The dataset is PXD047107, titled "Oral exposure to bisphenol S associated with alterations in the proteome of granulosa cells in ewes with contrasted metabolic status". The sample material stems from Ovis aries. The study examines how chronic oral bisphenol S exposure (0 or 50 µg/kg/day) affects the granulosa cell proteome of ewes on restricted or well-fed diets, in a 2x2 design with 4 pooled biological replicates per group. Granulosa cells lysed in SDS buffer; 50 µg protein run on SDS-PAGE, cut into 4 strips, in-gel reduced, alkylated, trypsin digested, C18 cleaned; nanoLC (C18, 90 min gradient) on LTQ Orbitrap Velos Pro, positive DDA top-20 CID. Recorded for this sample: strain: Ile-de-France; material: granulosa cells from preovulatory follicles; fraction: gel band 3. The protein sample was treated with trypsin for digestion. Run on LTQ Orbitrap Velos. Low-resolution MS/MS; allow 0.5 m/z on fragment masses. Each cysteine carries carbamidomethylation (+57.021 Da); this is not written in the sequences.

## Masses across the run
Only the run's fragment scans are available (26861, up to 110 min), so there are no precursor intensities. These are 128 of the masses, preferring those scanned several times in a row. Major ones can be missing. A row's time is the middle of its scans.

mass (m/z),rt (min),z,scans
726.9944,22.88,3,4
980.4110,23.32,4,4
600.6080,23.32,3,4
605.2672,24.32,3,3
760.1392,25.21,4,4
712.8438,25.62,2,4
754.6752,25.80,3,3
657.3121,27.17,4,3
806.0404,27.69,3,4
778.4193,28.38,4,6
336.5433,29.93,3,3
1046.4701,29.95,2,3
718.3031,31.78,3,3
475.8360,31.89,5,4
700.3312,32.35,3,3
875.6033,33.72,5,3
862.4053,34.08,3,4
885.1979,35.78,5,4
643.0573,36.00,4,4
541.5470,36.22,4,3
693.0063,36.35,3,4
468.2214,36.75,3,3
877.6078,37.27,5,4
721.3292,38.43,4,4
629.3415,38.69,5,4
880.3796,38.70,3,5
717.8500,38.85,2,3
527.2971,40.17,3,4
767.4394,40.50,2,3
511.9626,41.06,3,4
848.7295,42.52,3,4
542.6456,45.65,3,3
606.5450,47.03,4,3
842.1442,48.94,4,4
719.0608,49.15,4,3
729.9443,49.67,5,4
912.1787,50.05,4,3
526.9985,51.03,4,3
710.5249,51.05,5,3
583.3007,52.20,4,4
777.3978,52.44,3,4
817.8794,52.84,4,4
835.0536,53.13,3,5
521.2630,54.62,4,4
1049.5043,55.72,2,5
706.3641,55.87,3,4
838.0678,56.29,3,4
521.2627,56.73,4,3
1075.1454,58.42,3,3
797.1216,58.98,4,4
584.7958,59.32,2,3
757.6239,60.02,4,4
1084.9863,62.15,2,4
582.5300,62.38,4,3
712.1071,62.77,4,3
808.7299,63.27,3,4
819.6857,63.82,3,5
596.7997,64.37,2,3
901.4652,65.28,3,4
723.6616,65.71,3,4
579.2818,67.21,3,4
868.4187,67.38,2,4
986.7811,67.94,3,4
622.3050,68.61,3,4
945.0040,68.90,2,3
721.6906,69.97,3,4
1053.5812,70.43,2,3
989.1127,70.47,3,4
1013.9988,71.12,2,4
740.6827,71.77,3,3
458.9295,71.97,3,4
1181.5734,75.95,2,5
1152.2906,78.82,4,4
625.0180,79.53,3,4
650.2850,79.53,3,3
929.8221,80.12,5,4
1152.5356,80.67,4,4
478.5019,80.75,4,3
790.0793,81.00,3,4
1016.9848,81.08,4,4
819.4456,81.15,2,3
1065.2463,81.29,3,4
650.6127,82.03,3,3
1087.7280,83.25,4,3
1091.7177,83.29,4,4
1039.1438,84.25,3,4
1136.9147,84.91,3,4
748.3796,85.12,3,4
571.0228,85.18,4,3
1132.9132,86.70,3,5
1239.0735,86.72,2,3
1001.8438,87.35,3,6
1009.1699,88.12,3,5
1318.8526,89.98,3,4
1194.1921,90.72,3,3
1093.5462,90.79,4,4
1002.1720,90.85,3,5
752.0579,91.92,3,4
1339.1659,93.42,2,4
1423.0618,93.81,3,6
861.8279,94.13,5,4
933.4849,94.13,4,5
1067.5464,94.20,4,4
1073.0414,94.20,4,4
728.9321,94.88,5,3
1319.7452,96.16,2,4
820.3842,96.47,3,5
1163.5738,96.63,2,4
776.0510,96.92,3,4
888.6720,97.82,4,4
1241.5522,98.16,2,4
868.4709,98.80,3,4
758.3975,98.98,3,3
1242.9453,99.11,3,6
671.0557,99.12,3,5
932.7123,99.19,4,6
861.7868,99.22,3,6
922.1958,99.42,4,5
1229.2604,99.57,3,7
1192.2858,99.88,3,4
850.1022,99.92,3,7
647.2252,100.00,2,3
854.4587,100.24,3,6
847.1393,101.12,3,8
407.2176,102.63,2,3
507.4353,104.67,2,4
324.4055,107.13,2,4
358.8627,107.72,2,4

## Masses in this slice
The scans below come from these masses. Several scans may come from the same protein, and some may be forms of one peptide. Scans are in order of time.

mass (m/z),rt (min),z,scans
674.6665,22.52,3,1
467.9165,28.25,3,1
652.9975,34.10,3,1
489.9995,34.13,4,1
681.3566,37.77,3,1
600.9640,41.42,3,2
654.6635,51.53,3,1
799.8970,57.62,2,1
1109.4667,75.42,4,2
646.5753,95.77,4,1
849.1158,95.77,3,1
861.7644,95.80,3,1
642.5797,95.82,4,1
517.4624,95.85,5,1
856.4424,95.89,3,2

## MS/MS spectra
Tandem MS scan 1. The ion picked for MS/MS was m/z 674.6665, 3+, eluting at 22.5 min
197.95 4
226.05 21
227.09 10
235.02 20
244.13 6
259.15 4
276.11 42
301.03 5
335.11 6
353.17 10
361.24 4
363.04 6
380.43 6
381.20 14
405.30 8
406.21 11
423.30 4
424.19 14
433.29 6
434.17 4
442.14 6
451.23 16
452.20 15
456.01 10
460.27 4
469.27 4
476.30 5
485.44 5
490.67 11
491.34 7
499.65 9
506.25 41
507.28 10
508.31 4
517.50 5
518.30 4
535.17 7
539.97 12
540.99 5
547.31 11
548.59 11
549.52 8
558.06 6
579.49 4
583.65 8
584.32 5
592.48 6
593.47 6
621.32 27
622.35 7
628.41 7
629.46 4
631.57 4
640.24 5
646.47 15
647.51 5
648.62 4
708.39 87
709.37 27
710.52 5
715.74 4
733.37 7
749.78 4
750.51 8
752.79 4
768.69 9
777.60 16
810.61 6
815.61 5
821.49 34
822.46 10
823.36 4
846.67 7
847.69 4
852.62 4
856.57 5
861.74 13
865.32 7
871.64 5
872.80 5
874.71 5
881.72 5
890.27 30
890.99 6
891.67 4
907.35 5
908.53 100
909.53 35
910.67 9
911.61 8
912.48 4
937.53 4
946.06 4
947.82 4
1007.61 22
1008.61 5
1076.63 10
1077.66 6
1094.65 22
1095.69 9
Peak annotations: y2 +TR = 276.11 | y3 +E = 405.30 | y4 +T = 506.25 | y5 +D = 621.32 | y6 +S = 708.39 | y7 +L = 821.49 | y8 +S = 908.53 | y9 +V = 1007.61 | y10 +S = 1094.65 | y14++ = 777.60 | y16++ +PA = 861.74 | y17++ +G = 890.27 | b2 +QD = 244.13 | b5 +GPA = 469.27 | y10-H2O = 1076.63 | y14-H2O++ = 768.69 | b4-NH3 = 381.20 | b5-H2O = 451.23 | b9-H2O++ = 456.01 | y4 13C = 507.28 | y5 13C = 622.35 | y6 13C = 709.37 | y7 13C = 822.46 | y8 13C = 909.53 | y9 13C = 1008.61 | y10-H2O 13C = 1077.66 | y10 13C = 1095.69
Peptide candidates:
* QDGPAPKPHSVSLSDTETR | very high, 99%
Protein: VAMP associated protein A (VAPA, A0AC11C925)

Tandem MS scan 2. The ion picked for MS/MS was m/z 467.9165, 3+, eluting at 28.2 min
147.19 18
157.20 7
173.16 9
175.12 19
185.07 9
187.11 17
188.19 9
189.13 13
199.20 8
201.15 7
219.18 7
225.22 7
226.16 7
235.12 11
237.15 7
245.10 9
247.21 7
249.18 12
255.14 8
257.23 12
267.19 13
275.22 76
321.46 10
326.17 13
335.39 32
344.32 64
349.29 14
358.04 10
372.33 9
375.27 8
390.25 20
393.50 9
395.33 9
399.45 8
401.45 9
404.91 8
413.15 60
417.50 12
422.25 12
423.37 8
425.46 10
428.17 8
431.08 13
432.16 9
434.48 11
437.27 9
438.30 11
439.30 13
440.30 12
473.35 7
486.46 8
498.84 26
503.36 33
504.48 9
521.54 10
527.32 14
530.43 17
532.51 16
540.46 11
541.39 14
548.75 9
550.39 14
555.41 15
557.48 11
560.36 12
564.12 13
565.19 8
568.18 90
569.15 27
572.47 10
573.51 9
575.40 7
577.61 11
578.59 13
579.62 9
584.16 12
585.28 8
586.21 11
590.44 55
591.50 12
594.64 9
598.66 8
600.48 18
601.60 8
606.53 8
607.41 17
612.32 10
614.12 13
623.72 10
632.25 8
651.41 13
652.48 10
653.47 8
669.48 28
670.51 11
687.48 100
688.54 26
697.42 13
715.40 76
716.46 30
Peak annotations: y1 +K = 147.19 | y2 +K = 275.22 | y3 +D = 390.25 | y4 +L = 503.36 | y5 +S = 590.44 | y6 +P = 687.48 | y6++ = 344.32 | y10++ = 607.41 | b2 +TS = 189.13 | b3 +H = 326.17 | b5 +EI = 568.18 | b6 +F = 715.40 | y2-H2O = 257.23 | b4-H2O = 437.27 | y4 13C = 504.48 | b5 13C = 569.15 | y5 13C = 591.50 | y6 13C = 688.54 | b6 13C = 716.46
Peptide candidates:
* TSHEIFPSLDKK | very high, 99%
Protein: Mitochondrial amidoxime reducing component 2 (JEQ12_003573, A0A836CYC2)

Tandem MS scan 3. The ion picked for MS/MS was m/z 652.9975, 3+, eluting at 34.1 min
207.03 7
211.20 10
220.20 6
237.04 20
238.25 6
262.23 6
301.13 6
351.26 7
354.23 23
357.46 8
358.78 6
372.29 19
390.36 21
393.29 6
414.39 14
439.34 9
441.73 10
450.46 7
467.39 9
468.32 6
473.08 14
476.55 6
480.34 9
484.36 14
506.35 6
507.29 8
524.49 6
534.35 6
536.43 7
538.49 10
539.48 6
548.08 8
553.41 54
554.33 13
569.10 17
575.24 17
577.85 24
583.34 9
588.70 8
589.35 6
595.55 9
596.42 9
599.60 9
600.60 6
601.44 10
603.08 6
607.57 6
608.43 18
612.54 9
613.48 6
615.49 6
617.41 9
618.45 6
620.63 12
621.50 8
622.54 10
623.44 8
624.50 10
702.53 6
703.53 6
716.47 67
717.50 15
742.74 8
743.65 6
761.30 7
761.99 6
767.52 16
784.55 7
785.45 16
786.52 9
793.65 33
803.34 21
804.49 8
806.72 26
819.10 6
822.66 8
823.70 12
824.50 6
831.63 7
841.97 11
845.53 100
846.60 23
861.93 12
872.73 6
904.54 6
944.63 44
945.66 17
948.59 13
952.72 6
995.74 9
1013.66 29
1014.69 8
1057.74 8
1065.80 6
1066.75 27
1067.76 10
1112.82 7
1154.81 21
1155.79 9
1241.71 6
Peak annotations: y3 +SKR = 390.36 | y4 +Y = 553.41 | y5 +Y = 716.47 | y5++ = 358.78 | y6 +E = 845.53 | y7 +V = 944.63 | y7++ = 473.08 | y8 +L = 1057.74 | y9 +P = 1154.81 | y9++ = 577.85 | y13++ = 793.65 | y14++ +H = 861.93 | b3 +AYH = 372.29 | b5 +TQ = 601.44 | b6 +T = 702.53 | b7 +T = 803.34 | b9 +PL = 1013.66 | b9++ = 507.29 | b10 +V = 1112.82 | b11 +E = 1241.71 | y4-NH3 = 536.43 | b3-H2O = 354.23 | b5-H2O = 583.34 | b7-H2O = 785.45 | b11-H2O++ = 612.54 | y4 13C = 554.33 | y5 13C = 717.50 | b7-H2O 13C = 786.52 | b7 13C = 804.49 | y6 13C = 846.60 | y7 13C = 945.66 | b9 13C = 1014.69 | y9 13C = 1155.79
Peptide candidates:
* AYHTQTTPLVEYYSKR | very high, 99%
Protein: Adenylate kinase 2 (AK2, A0AC11C3V2)

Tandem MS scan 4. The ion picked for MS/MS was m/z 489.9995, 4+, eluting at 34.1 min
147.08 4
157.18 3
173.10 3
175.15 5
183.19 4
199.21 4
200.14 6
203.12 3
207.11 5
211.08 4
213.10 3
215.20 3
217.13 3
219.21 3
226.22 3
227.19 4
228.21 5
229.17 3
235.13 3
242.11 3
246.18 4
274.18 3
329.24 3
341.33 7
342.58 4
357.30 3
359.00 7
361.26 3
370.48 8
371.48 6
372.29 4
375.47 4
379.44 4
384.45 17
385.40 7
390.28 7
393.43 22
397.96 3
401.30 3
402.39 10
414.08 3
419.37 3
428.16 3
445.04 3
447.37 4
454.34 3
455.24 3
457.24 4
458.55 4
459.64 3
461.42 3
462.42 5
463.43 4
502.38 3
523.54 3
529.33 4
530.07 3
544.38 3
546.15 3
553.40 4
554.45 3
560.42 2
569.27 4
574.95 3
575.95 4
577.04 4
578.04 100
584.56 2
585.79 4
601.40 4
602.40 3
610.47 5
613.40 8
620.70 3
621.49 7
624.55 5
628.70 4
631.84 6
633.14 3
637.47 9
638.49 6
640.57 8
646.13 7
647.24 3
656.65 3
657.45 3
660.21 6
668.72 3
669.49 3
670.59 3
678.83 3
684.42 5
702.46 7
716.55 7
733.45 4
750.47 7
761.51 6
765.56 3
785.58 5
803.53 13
Same neutral mass as scan 3, at another charge and at about the same time. Recurring here: scan 3's b5, b6, b7, y4, y5 and y9++.
Peak annotations: y4 = 553.40 | y5 +Y = 716.55 | y9++ = 578.04 | b2 +AY = 235.13 | b5 +HTQ = 601.40 | b6 +T = 702.46 | b7 +T = 803.53 | b7++ = 402.39 | b7-H2O++ = 393.43
Peptide candidates:
* AYHTQTTPLVEYYSKR | very high, 99%
Protein: Adenylate kinase 2 (AK2, A0AC11C3V2)

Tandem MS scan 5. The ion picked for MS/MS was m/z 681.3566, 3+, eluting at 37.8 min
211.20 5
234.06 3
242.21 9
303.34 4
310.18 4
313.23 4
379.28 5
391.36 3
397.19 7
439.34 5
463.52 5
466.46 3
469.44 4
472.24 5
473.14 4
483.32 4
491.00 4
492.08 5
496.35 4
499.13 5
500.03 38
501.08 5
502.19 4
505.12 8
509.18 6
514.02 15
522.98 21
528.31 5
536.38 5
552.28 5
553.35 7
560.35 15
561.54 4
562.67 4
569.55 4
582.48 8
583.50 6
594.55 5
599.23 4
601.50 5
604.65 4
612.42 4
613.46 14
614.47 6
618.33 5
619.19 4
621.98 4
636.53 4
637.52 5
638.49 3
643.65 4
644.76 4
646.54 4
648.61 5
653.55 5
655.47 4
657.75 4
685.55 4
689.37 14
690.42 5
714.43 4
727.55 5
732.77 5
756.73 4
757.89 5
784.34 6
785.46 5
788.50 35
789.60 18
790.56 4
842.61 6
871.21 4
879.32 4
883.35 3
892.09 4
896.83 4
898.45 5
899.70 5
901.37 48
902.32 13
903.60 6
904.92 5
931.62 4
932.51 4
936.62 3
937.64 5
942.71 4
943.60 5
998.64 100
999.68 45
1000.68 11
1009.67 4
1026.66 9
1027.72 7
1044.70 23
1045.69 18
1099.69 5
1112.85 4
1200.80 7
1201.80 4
Peak annotations: y4 = 560.35 | y5 +E = 689.37 | y6 +V = 788.50 | y8 +PL = 998.64 | y8++ = 500.03 | y9 +T = 1099.69 | y10 +T = 1200.80 | b2 +LK = 242.21 | b5 +AYH = 613.46 | b6 +T = 714.43 | b7 +Q = 842.61 | b8 +T = 943.60 | b9 +T = 1044.70 | b9++ = 522.98 | b9-H2O = 1026.66 | b9-H2O++ = 514.02 | y15++ or y7 = 901.37 | y4 13C = 561.54 | b5 13C = 614.47 | y5 13C = 690.42 | y6 13C = 789.60 | y8 13C = 999.68 | b9-H2O 13C = 1027.72 | b9 13C = 1045.69 | y10 13C = 1201.80
Peptide candidates:
* LKAYHTQTTPLVEYYSK | very high, 99%
Protein: Adenylate kinase 2 (AK2, A0AC11C3V2)

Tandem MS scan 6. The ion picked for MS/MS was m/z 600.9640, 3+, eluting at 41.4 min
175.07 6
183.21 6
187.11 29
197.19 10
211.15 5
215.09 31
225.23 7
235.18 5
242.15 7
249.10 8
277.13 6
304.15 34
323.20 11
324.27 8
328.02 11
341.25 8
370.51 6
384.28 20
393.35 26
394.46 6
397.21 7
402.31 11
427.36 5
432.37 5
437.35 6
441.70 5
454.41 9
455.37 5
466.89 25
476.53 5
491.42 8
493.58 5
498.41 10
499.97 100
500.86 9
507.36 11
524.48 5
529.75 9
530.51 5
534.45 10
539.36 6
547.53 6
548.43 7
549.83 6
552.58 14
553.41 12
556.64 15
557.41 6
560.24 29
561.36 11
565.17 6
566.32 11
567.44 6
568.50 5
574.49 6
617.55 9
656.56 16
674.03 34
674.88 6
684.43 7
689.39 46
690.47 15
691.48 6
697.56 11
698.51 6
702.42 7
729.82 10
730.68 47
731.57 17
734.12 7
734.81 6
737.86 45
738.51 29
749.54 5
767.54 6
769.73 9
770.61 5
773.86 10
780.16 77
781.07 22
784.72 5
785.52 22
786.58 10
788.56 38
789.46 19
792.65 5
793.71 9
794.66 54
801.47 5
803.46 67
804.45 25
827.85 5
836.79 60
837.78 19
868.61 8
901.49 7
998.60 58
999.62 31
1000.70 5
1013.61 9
Compared with scan 4, this peptide measures about 156.10 Da lighter. The peaks in common include scan 4's b2, b6, b7 and b7++. Moved by the same mass, divided by the ion's charge: scan 4's y4 to 397.21 (y3 here), y5 to 560.24 (y4 here), y9++ to 499.97 (y8++ here).
Peak annotations: y3 +YSK = 397.21 | y4 +Y = 560.24 | y5 +E = 689.39 | y6 +V = 788.56 | y7 +L = 901.49 | y8 +P = 998.60 | y8++ = 499.97 | b2 +AY = 235.18 | b6 = 702.42 | b7 +T = 803.46 | b7++ = 402.31 | b9 +PL = 1013.61 | b9++ = 507.36 | b6-H2O = 684.43 | b7-H2O++ = 393.35 | b9-H2O++ = 498.41 | y4 13C = 561.36 | y5 13C = 690.47 | y6 13C = 789.46 | b7 13C = 804.45 | y8 13C = 999.62
Peptide candidates:
* AYHTQTTPLVEYYSK | very high, 99%
Protein: Adenylate kinase 2 (AK2, A0AC11C3V2)

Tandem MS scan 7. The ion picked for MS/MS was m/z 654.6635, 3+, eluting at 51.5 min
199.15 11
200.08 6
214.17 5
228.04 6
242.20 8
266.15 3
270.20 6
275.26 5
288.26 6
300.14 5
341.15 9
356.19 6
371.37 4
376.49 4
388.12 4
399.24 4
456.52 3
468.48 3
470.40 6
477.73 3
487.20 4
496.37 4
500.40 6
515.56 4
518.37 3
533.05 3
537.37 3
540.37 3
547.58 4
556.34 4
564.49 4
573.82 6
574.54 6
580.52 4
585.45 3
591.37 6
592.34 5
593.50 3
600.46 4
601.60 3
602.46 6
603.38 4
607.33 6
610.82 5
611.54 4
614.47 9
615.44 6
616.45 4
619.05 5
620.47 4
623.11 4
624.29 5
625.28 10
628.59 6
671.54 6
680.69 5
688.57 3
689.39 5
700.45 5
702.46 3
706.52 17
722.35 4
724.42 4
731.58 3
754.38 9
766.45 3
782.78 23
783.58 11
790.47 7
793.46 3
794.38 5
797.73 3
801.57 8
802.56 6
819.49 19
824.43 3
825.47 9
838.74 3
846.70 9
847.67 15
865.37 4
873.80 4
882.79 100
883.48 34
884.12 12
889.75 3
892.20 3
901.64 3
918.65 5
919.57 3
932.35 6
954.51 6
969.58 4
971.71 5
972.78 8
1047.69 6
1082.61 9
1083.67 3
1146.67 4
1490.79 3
Peak annotations: y2 +KK = 275.26 | y7 = 801.57 | y15++ = 782.78 | y16++ +E = 846.70 | y17++ +A = 882.79 | b2 +VV = 199.15 | b3 +A = 270.20 | b4 +E = 399.24 | y5-H2O = 556.34 | a3 = 242.20
Peptide candidates:
* VVAEGFDSAN[+0.9840]GINISPDKK | high, 90%
* VVAEGFDSANGIN[+0.9840]ISPDKK | very low, 5%
The fragments leave the site open.
Protein: Paraoxonase 2 (PON2, A0AC11CAE0)

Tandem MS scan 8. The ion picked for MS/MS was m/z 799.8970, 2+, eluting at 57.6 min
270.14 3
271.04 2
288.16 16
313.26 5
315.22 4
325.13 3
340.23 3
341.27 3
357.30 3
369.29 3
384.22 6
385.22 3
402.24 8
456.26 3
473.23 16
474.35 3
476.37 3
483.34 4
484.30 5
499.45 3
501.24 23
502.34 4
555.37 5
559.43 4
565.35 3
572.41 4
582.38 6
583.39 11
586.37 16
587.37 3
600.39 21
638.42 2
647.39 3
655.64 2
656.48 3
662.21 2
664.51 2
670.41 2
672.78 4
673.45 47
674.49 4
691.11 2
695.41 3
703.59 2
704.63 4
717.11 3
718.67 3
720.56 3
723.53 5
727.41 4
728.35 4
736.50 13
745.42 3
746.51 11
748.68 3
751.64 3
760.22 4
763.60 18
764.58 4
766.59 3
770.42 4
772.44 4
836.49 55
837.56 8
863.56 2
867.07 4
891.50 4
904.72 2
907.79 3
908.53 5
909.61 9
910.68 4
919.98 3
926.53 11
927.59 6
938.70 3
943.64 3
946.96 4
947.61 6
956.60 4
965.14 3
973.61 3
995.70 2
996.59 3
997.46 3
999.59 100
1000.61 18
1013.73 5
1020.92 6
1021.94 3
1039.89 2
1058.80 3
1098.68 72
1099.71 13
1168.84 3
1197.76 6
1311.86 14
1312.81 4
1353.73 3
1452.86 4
Peak annotations: y5 = 586.37 | y6 +S = 673.45 | y7 +Y = 836.49 | y8 +Y = 999.59 | y9 +V = 1098.68 | y10 +V = 1197.76 | y11 +N = 1311.86 | b2 +WT = 288.16 | b3 +N = 402.24 | b4 +V = 501.24 | b5 +V = 600.39 | b6 +Y = 763.60 | b7 +Y = 926.53 | b11 = 1353.73 | b12 +V = 1452.86 | y3-H2O = 357.30 | b2-H2O = 270.14 | b3-H2O = 384.22 | b4-H2O = 483.34 | b4-NH3 = 484.30 | b5-H2O = 582.38 | b5-NH3 = 583.39 | b6-H2O = 745.42 | b6-NH3 = 746.51 | b7-H2O = 908.53 | b7-NH3 = 909.61 | b8-NH3 = 996.59 | a4 = 473.23 | a5 = 572.41 | b4 13C = 502.34 | y5 13C = 587.37 | y6 13C = 674.49 | b6 13C = 764.58 | y7 13C = 837.56 | b7-NH3 13C = 910.68 | b7 13C = 927.59 | y8 13C = 1000.61 | y9 13C = 1099.71 | y11 13C = 1312.81
Peptide candidates:
* WTNVVYYSPNEVK | very high, 99%
Protein: Paraoxonase 2 (PON2, A0AC11CAE0)

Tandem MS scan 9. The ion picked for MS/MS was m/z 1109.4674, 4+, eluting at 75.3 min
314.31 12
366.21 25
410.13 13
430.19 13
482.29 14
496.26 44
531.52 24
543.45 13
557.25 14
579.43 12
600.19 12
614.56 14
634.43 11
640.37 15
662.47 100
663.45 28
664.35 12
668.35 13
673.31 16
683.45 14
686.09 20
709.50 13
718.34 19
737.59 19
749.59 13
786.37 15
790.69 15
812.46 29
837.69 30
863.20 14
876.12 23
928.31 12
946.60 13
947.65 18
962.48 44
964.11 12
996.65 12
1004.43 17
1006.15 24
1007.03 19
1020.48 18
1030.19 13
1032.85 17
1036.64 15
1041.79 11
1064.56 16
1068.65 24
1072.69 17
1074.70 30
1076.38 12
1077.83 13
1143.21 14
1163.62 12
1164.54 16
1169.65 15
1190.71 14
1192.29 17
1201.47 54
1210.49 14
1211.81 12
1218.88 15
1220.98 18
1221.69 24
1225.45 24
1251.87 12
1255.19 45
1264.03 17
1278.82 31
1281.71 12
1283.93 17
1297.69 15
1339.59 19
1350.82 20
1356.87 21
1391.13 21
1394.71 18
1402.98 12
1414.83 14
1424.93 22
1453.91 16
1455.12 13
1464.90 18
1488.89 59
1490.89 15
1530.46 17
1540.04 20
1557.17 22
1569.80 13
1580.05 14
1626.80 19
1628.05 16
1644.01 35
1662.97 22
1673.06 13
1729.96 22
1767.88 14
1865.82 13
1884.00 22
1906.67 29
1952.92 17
Peak annotations: none
Peptide candidates: not identified

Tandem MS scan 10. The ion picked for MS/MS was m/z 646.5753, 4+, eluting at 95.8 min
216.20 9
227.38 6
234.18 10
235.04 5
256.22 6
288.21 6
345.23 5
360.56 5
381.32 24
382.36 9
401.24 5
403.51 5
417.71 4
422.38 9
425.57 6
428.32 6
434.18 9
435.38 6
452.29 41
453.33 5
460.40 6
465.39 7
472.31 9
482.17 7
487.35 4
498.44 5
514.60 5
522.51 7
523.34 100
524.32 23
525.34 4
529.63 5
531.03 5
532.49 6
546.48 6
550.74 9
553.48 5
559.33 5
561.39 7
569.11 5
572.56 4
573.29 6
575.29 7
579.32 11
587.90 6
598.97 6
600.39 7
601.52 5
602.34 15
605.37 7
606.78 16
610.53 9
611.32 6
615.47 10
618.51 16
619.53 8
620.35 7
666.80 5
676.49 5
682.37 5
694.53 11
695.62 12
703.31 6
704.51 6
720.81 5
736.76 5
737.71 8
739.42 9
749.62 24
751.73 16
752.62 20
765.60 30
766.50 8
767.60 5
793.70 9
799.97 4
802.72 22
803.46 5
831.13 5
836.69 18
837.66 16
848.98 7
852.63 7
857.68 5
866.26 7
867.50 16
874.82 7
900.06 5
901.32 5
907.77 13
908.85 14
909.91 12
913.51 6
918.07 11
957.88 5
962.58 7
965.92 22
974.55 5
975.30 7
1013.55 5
Peak annotations: y2 +SK = 234.18 | y3 +F = 381.32 | y4 +A = 452.29 | y5 +A = 523.34 | y7 +IL = 749.62 | y8 +S = 836.69 | y9 +A = 907.77 | y15++ = 802.72 | b6 = 579.32 | b7 +D = 694.53 | b9 +AS = 852.63 | b18++ = 918.07 | y2-H2O = 216.20 | y15-H2O++ = 793.70 | b8 or b15++ = 765.60 | y3 13C = 382.36 | y4 13C = 453.33 | y5 13C = 524.32
Peptide candidates:
* GIHSAIDASQTPDVVFASILAAFSK + a calcium ion in place of two protons (+37.947 Da) (site open) | high, 90%
Protein: Adenylate kinase 2 (AK2, A0AC11C3V2)

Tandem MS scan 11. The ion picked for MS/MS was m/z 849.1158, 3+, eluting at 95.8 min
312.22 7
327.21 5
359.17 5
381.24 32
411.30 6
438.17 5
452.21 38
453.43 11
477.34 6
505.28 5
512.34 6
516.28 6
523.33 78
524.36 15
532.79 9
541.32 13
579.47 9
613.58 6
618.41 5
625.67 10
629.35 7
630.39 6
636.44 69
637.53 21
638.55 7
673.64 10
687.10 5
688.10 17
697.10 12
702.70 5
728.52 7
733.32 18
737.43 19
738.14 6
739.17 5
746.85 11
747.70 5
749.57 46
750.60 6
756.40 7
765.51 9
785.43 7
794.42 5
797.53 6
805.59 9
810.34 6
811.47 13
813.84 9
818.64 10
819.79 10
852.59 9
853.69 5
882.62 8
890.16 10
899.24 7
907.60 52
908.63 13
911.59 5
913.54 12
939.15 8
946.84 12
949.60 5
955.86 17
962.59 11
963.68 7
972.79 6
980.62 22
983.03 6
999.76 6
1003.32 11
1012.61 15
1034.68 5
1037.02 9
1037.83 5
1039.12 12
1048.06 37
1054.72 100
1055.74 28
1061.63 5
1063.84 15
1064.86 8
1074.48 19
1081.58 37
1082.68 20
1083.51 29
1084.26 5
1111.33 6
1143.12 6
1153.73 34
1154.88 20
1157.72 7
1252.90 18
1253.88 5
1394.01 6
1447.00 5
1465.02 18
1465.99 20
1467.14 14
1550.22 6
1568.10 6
Against scan 10, this peptide measures about 37.95 Da lighter. Recurring here: that scan's b6, b9, y3, y4, y5, y7 and y9. Moved by the same mass, divided by the ion's charge: scan 10's b18++ to 899.24.
Peak annotations: y3 +FSK = 381.24 | y4 +A = 452.21 | y5 +A = 523.33 | y6 +L = 636.44 | y7 +I = 749.57 | y9 +AS = 907.60 | y10 +F = 1054.72 | y11 +V = 1153.73 | y12 +V = 1252.90 | y14 +PD = 1465.02 | y14++ = 733.32 | b6 = 579.47 | b8 +DA = 765.51 | b9 +S = 852.59 | b10 +Q = 980.62 | b11 +T = 1081.58 | b11++ = 541.32 | b14++ +PDV = 697.10 | b15++ +V = 746.85 | b18++ +FAS = 899.24 | b19++ +I = 955.86 | b22++ +LAA = 1083.51 | y5-H2O = 505.28 | y8-H2O = 818.64 | b10-H2O = 962.59 | b14-H2O++ = 688.10 | b18-H2O++ = 890.16 | b20-H2O++ = 1003.32 | a8 or b15-H2O++ = 737.43 | y5 13C = 524.36 | y6 13C = 637.53 | y7 13C = 750.60 | b9 13C = 853.69 | y9 13C = 908.63 | b10-H2O 13C = 963.68 | y10 13C = 1055.74 | b11 13C = 1082.68 | y11 13C = 1154.88 | y12 13C = 1253.88 | y14 13C = 1465.99
Peptide candidates:
* GIHSAIDASQTPDVVFASILAAFSK | very high, 99%
Protein: Adenylate kinase 2 (AK2, A0AC11C3V2)

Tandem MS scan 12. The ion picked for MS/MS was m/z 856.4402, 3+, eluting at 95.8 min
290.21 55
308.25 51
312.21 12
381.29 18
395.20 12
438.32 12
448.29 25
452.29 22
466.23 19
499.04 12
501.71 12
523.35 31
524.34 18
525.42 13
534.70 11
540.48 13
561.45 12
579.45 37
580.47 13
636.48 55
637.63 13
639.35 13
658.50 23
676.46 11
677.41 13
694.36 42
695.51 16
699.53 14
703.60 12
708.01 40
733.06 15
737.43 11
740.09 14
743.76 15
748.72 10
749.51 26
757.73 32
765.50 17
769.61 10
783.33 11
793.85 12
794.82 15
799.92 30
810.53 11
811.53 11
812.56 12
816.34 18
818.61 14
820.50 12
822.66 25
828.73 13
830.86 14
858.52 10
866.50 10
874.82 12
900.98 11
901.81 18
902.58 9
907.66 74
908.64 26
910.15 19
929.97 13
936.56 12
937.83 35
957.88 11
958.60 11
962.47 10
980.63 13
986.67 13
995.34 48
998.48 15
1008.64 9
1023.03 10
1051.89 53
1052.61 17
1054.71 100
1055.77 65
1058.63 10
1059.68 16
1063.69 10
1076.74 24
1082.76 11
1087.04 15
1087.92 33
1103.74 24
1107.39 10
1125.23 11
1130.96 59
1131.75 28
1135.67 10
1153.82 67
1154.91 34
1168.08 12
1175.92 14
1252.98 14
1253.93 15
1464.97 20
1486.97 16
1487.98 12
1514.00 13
Relative to scan 11, this peptide measures about 21.97 Da heavier. Recurring here: scan 11's y3, y4, y5, y6, y7, y9, y10 and y11. Moved by the same mass, divided by the ion's charge: scan 11's b14++ to 708.01, b15++ to 757.73, b18++ to 910.15, y14 to 1486.97.
Peak annotations: y3 +FSK = 381.29 | y4 +A = 452.29 | y5 +A = 523.35 | y6 +L = 636.48 | y7 +I = 749.51 | y9 +AS = 907.66 | y10 +F = 1054.71 | y11 +V = 1153.82 | y14 +PD[+21.9819]V = 1486.97 | y16++ +QT = 858.52 | y18++ +AS = 937.83 | y19++ +D = 995.34 | y20++ +I = 1051.89 | y22++ +SA = 1130.96 | y23+++ +H = 799.92 | b3 +GIH = 308.25 | b6 +SAI = 579.45 | b7 +D = 694.36 | b8 +A = 765.50 | b10 +SQ = 980.63 | b13++ +TPD[+21.9819] = 658.50 | b14++ +V = 708.01 | b15++ +V = 757.73 | b17++ +FA = 866.50 | b18++ +S = 910.15 | b20++ +IL = 1023.03 | b21++ +A = 1058.63 | y8-H2O = 818.61 | b5-H2O = 448.29 | b6-H2O = 561.45 | b7-H2O = 676.46 | a5 = 438.32 | b6++ or b3-H2O = 290.21 | b6 13C = 580.47 | y6 13C = 637.63 | y9 13C = 908.64 | y10 13C = 1055.77 | y11 13C = 1154.91 | y14 13C = 1487.98
Peptide candidates:
* GIHSAIDASQTPDVVFASILAAFSK with a sodium ion in place of a proton (+21.982 Da); the site is not settled | high, 90%
Protein: Adenylate kinase 2 (AK2, A0AC11C3V2)

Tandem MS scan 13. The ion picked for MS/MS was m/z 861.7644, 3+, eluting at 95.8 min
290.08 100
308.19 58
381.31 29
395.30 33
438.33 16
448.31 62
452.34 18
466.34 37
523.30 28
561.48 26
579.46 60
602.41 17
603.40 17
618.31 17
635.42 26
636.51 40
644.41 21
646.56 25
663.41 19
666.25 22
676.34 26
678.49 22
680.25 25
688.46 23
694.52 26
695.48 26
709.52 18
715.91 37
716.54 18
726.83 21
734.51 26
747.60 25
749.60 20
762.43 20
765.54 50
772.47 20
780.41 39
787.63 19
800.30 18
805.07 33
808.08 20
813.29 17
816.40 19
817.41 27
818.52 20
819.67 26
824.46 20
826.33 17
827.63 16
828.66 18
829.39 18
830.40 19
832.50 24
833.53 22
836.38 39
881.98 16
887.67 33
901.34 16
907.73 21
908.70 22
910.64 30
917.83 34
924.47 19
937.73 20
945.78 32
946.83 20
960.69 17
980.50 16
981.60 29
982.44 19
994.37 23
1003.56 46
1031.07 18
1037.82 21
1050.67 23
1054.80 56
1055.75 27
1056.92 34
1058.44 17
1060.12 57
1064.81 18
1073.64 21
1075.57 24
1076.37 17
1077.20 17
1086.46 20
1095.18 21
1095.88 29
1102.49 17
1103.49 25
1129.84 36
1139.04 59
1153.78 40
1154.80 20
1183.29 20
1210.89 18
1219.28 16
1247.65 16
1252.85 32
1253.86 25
The same neutral mass as scan 10, at another charge and at about the same time. The peaks in common include that scan's b6, b18++, y3, y4, y5, y7 and y9.
Peak annotations: y3 +FSK = 381.31 | y4 +A = 452.34 | y5 +A = 523.30 | y6 +L = 636.51 | y7 +I = 749.60 | y9 +AS = 907.73 | y10 +F = 1054.80 | y11 +V = 1153.78 | y12 +V = 1252.85 | y18++ = 945.78 | y21++ +AID = 1095.18 | y22++ +S = 1139.04 | b3 +GIH = 308.19 | b4 +S = 395.30 | b5 +A = 466.34 | b6 +I = 579.46 | b10 = 980.50 | b14++ = 715.91 | b18++ = 917.83 | b20++ +IL = 1031.07 | b24++ = 1219.28 | b5-H2O = 448.31 | a5 = 438.33 | b7 or y13-H2O++ = 694.52 | b8 or b15++ = 765.54 | y10 13C = 1055.75 | y11 13C = 1154.80 | y12 13C = 1253.86
Peptide candidates:
* GIHSAIDASQTPDVVFASILAAFSK plus a calcium ion in place of two protons (+37.947 Da), site not determined | high, 90%
Protein: Adenylate kinase 2 (AK2, A0AC11C3V2)

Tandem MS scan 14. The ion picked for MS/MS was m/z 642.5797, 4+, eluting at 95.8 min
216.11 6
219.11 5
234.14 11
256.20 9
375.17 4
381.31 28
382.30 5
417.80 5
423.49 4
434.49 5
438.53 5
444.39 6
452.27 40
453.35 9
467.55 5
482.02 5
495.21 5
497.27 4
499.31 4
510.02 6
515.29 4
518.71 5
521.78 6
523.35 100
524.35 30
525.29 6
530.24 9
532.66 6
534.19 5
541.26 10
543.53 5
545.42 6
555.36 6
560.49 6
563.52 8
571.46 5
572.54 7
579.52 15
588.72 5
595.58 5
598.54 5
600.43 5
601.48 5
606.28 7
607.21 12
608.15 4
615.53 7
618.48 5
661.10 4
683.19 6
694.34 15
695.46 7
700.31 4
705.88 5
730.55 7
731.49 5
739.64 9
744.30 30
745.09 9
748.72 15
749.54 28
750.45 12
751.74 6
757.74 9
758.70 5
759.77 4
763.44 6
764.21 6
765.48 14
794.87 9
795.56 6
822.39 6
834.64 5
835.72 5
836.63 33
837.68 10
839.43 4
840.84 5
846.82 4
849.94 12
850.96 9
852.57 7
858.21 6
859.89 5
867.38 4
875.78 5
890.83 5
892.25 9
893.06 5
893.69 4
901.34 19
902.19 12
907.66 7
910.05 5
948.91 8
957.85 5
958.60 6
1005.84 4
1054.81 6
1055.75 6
The same neutral mass as scan 12, in a different charge state and at about the same time. Recurring here: scan 12's b8, b15++, y3, y4, y5, y7, y9 and y10.
Peak annotations: y2 +SK = 234.14 | y3 +F = 381.31 | y4 +A = 452.27 | y5 +A = 523.35 | y7 +IL = 749.54 | y8 +S = 836.63 | y9 +A = 907.66 | y10 +F = 1054.81 | y14++ = 744.30 | y15++ +T = 794.87 | b6 = 579.52 | b7 +D = 694.34 | b8 +A = 765.48 | b9 +S = 852.57 | b11++ +QT = 541.26 | b15++ = 757.74 | b15-H2O++ = 748.72 | y3 13C = 382.30 | y4 13C = 453.35 | y5 13C = 524.35 | y7 13C = 750.45 | y8 13C = 837.68
Peptide candidates:
* GIHSAIDASQTPDVVFASILAAFSK plus a sodium ion in place of a proton (+21.982 Da), site not determined | high, 90%
Protein: Adenylate kinase 2 (AK2, A0AC11C3V2)

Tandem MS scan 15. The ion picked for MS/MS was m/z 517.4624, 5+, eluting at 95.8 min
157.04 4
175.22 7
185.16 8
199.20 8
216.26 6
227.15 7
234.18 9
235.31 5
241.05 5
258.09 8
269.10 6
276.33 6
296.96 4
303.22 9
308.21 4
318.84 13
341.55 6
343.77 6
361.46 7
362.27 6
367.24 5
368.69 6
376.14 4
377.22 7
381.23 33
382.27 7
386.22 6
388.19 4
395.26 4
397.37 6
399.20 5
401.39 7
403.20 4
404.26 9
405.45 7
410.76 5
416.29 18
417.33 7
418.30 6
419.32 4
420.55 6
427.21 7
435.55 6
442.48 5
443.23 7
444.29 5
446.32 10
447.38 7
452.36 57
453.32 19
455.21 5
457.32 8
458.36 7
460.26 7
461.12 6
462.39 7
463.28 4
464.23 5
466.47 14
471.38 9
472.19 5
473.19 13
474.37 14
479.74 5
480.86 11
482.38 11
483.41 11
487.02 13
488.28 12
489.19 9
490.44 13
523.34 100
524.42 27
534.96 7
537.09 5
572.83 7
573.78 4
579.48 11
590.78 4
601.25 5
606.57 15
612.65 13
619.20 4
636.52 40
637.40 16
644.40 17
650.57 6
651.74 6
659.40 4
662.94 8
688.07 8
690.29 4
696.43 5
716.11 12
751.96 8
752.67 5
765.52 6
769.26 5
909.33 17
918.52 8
Against scan 11, this peptide measures about 37.95 Da heavier. Shared peaks include that scan's b6, y3, y4, y5 and y6. Moved by the same mass, divided by the ion's charge: that scan's b14++ to 716.11, y14++ to 751.96.
Peak annotations: y2 +SK = 234.18 | y3 +F = 381.23 | y4 +A = 452.36 | y5 +A = 523.34 | y6 +L = 636.52 | y6++ = 318.84 | y14++ = 751.96 | b3 +GIH = 308.21 | b4 +S = 395.26 | b5 +A = 466.47 | b6 +I = 579.48 | b14++ = 716.11 | y3 13C = 382.27 | y4 13C = 453.32 | y5 13C = 524.42 | y6 13C = 637.40
Peptide candidates:
* GIHSAIDASQTPDVVFASILAAFSK plus a potassium ion in place of a proton (+37.956 Da), site not determined | high, 90%
Protein: Adenylate kinase 2 (AK2, A0AC11C3V2)

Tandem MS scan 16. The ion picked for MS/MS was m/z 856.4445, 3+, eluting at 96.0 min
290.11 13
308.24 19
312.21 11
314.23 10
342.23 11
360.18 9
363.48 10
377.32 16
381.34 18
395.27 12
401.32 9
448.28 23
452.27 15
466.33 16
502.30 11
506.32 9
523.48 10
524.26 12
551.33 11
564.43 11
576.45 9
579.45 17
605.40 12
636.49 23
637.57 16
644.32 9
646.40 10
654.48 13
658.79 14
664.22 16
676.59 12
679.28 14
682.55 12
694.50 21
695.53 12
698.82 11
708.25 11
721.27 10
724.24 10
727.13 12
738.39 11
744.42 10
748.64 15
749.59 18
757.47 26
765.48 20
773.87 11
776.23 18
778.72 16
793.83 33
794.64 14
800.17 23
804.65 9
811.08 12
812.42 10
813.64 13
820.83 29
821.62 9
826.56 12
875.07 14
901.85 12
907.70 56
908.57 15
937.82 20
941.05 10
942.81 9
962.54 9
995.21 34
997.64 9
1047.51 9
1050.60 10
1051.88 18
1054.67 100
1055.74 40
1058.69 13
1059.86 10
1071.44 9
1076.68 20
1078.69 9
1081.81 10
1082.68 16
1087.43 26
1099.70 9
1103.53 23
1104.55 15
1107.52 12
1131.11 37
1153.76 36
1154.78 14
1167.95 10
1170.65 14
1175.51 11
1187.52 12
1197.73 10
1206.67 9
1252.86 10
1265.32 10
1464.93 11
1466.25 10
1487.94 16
Same precursor as scan 12 and at about the same time. Shared peaks include scan 12's y6, y7, y9, y10, y11, y18++, y19++ and y20++.
Peak annotations: y3 +FSK = 381.34 | y4 +A = 452.27 | y5 +A = 523.48 | y6 +L = 636.49 | y7 +I = 749.59 | y9 +AS = 907.70 | y10 +F = 1054.67 | y11 +V = 1153.76 | y12 +V = 1252.86 | y18++ = 937.82 | y19++ +D = 995.21 | y20++ +I = 1051.88 | y21++ +A = 1087.43 | b3 +GIH = 308.24 | b4 +S = 395.27 | b5 +A = 466.33 | b6 +I = 579.45 | b7 +D = 694.50 | b8 +A = 765.48 | b15++ = 757.47 | b21++ = 1058.69 | b23++ +AF = 1167.95 | b4-H2O = 377.32 | b10-H2O = 962.54 | y9 13C = 908.57 | y10 13C = 1055.74 | y11 13C = 1154.78
Peptide candidates:
* GIHSAIDASQTPDVVFASILAAFSK, carrying a sodium ion in place of a proton (+21.982 Da) at an undetermined site | high, 90%
Protein: Adenylate kinase 2 (AK2, A0AC11C3V2)

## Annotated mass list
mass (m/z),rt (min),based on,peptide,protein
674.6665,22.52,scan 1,QDGPAPKPHSVSLSDTETR,VAPA
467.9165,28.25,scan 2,TSHEIFPSLDKK,Mitochondrial amidoxime reducing component 2 (A0A836CYC2)
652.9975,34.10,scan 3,AYHTQTTPLVEYYSKR,AK2
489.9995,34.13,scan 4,AYHTQTTPLVEYYSKR,AK2
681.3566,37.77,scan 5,LKAYHTQTTPLVEYYSK,AK2
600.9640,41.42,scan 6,AYHTQTTPLVEYYSK,AK2
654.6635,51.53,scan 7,VVAEGFDSAN[+0.9840]GINISPDKK (site uncertain),PON2
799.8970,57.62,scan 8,WTNVVYYSPNEVK,PON2
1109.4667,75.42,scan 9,not assigned,-
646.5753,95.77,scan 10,GIHSAIDASQTPDVVFASILAAFSK with a calcium ion in place of two protons (+37.947 Da) (unlocalised),AK2
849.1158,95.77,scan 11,GIHSAIDASQTPDVVFASILAAFSK,AK2
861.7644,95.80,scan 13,"GIHSAIDASQTPDVVFASILAAFSK and a calcium ion in place of two protons (+37.947 Da), position not fixed by the fragments",AK2
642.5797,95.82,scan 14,GIHSAIDASQTPDVVFASILAAFSK with a sodium ion in place of a proton (+21.982 Da) (unlocalised),AK2
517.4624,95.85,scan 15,"GIHSAIDASQTPDVVFASILAAFSK, carrying a potassium ion in place of a proton (+37.956 Da) at an undetermined site",AK2
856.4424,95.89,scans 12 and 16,"GIHSAIDASQTPDVVFASILAAFSK plus a sodium ion in place of a proton (+21.982 Da), site not determined",AK2

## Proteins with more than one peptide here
- Scans 3, 4, 5, 6, 10, 11, 12, 13, 14, 15 and 16: 4 peptides of Adenylate kinase 2 (AK2, A0AC11C3V2). These scans cover residues 189-231 of its 250 residues.
- Scans 7 and 8: 2 peptides of Paraoxonase 2 (PON2, A0AC11CAE0). These scans cover residues 220-251 of its 373 residues.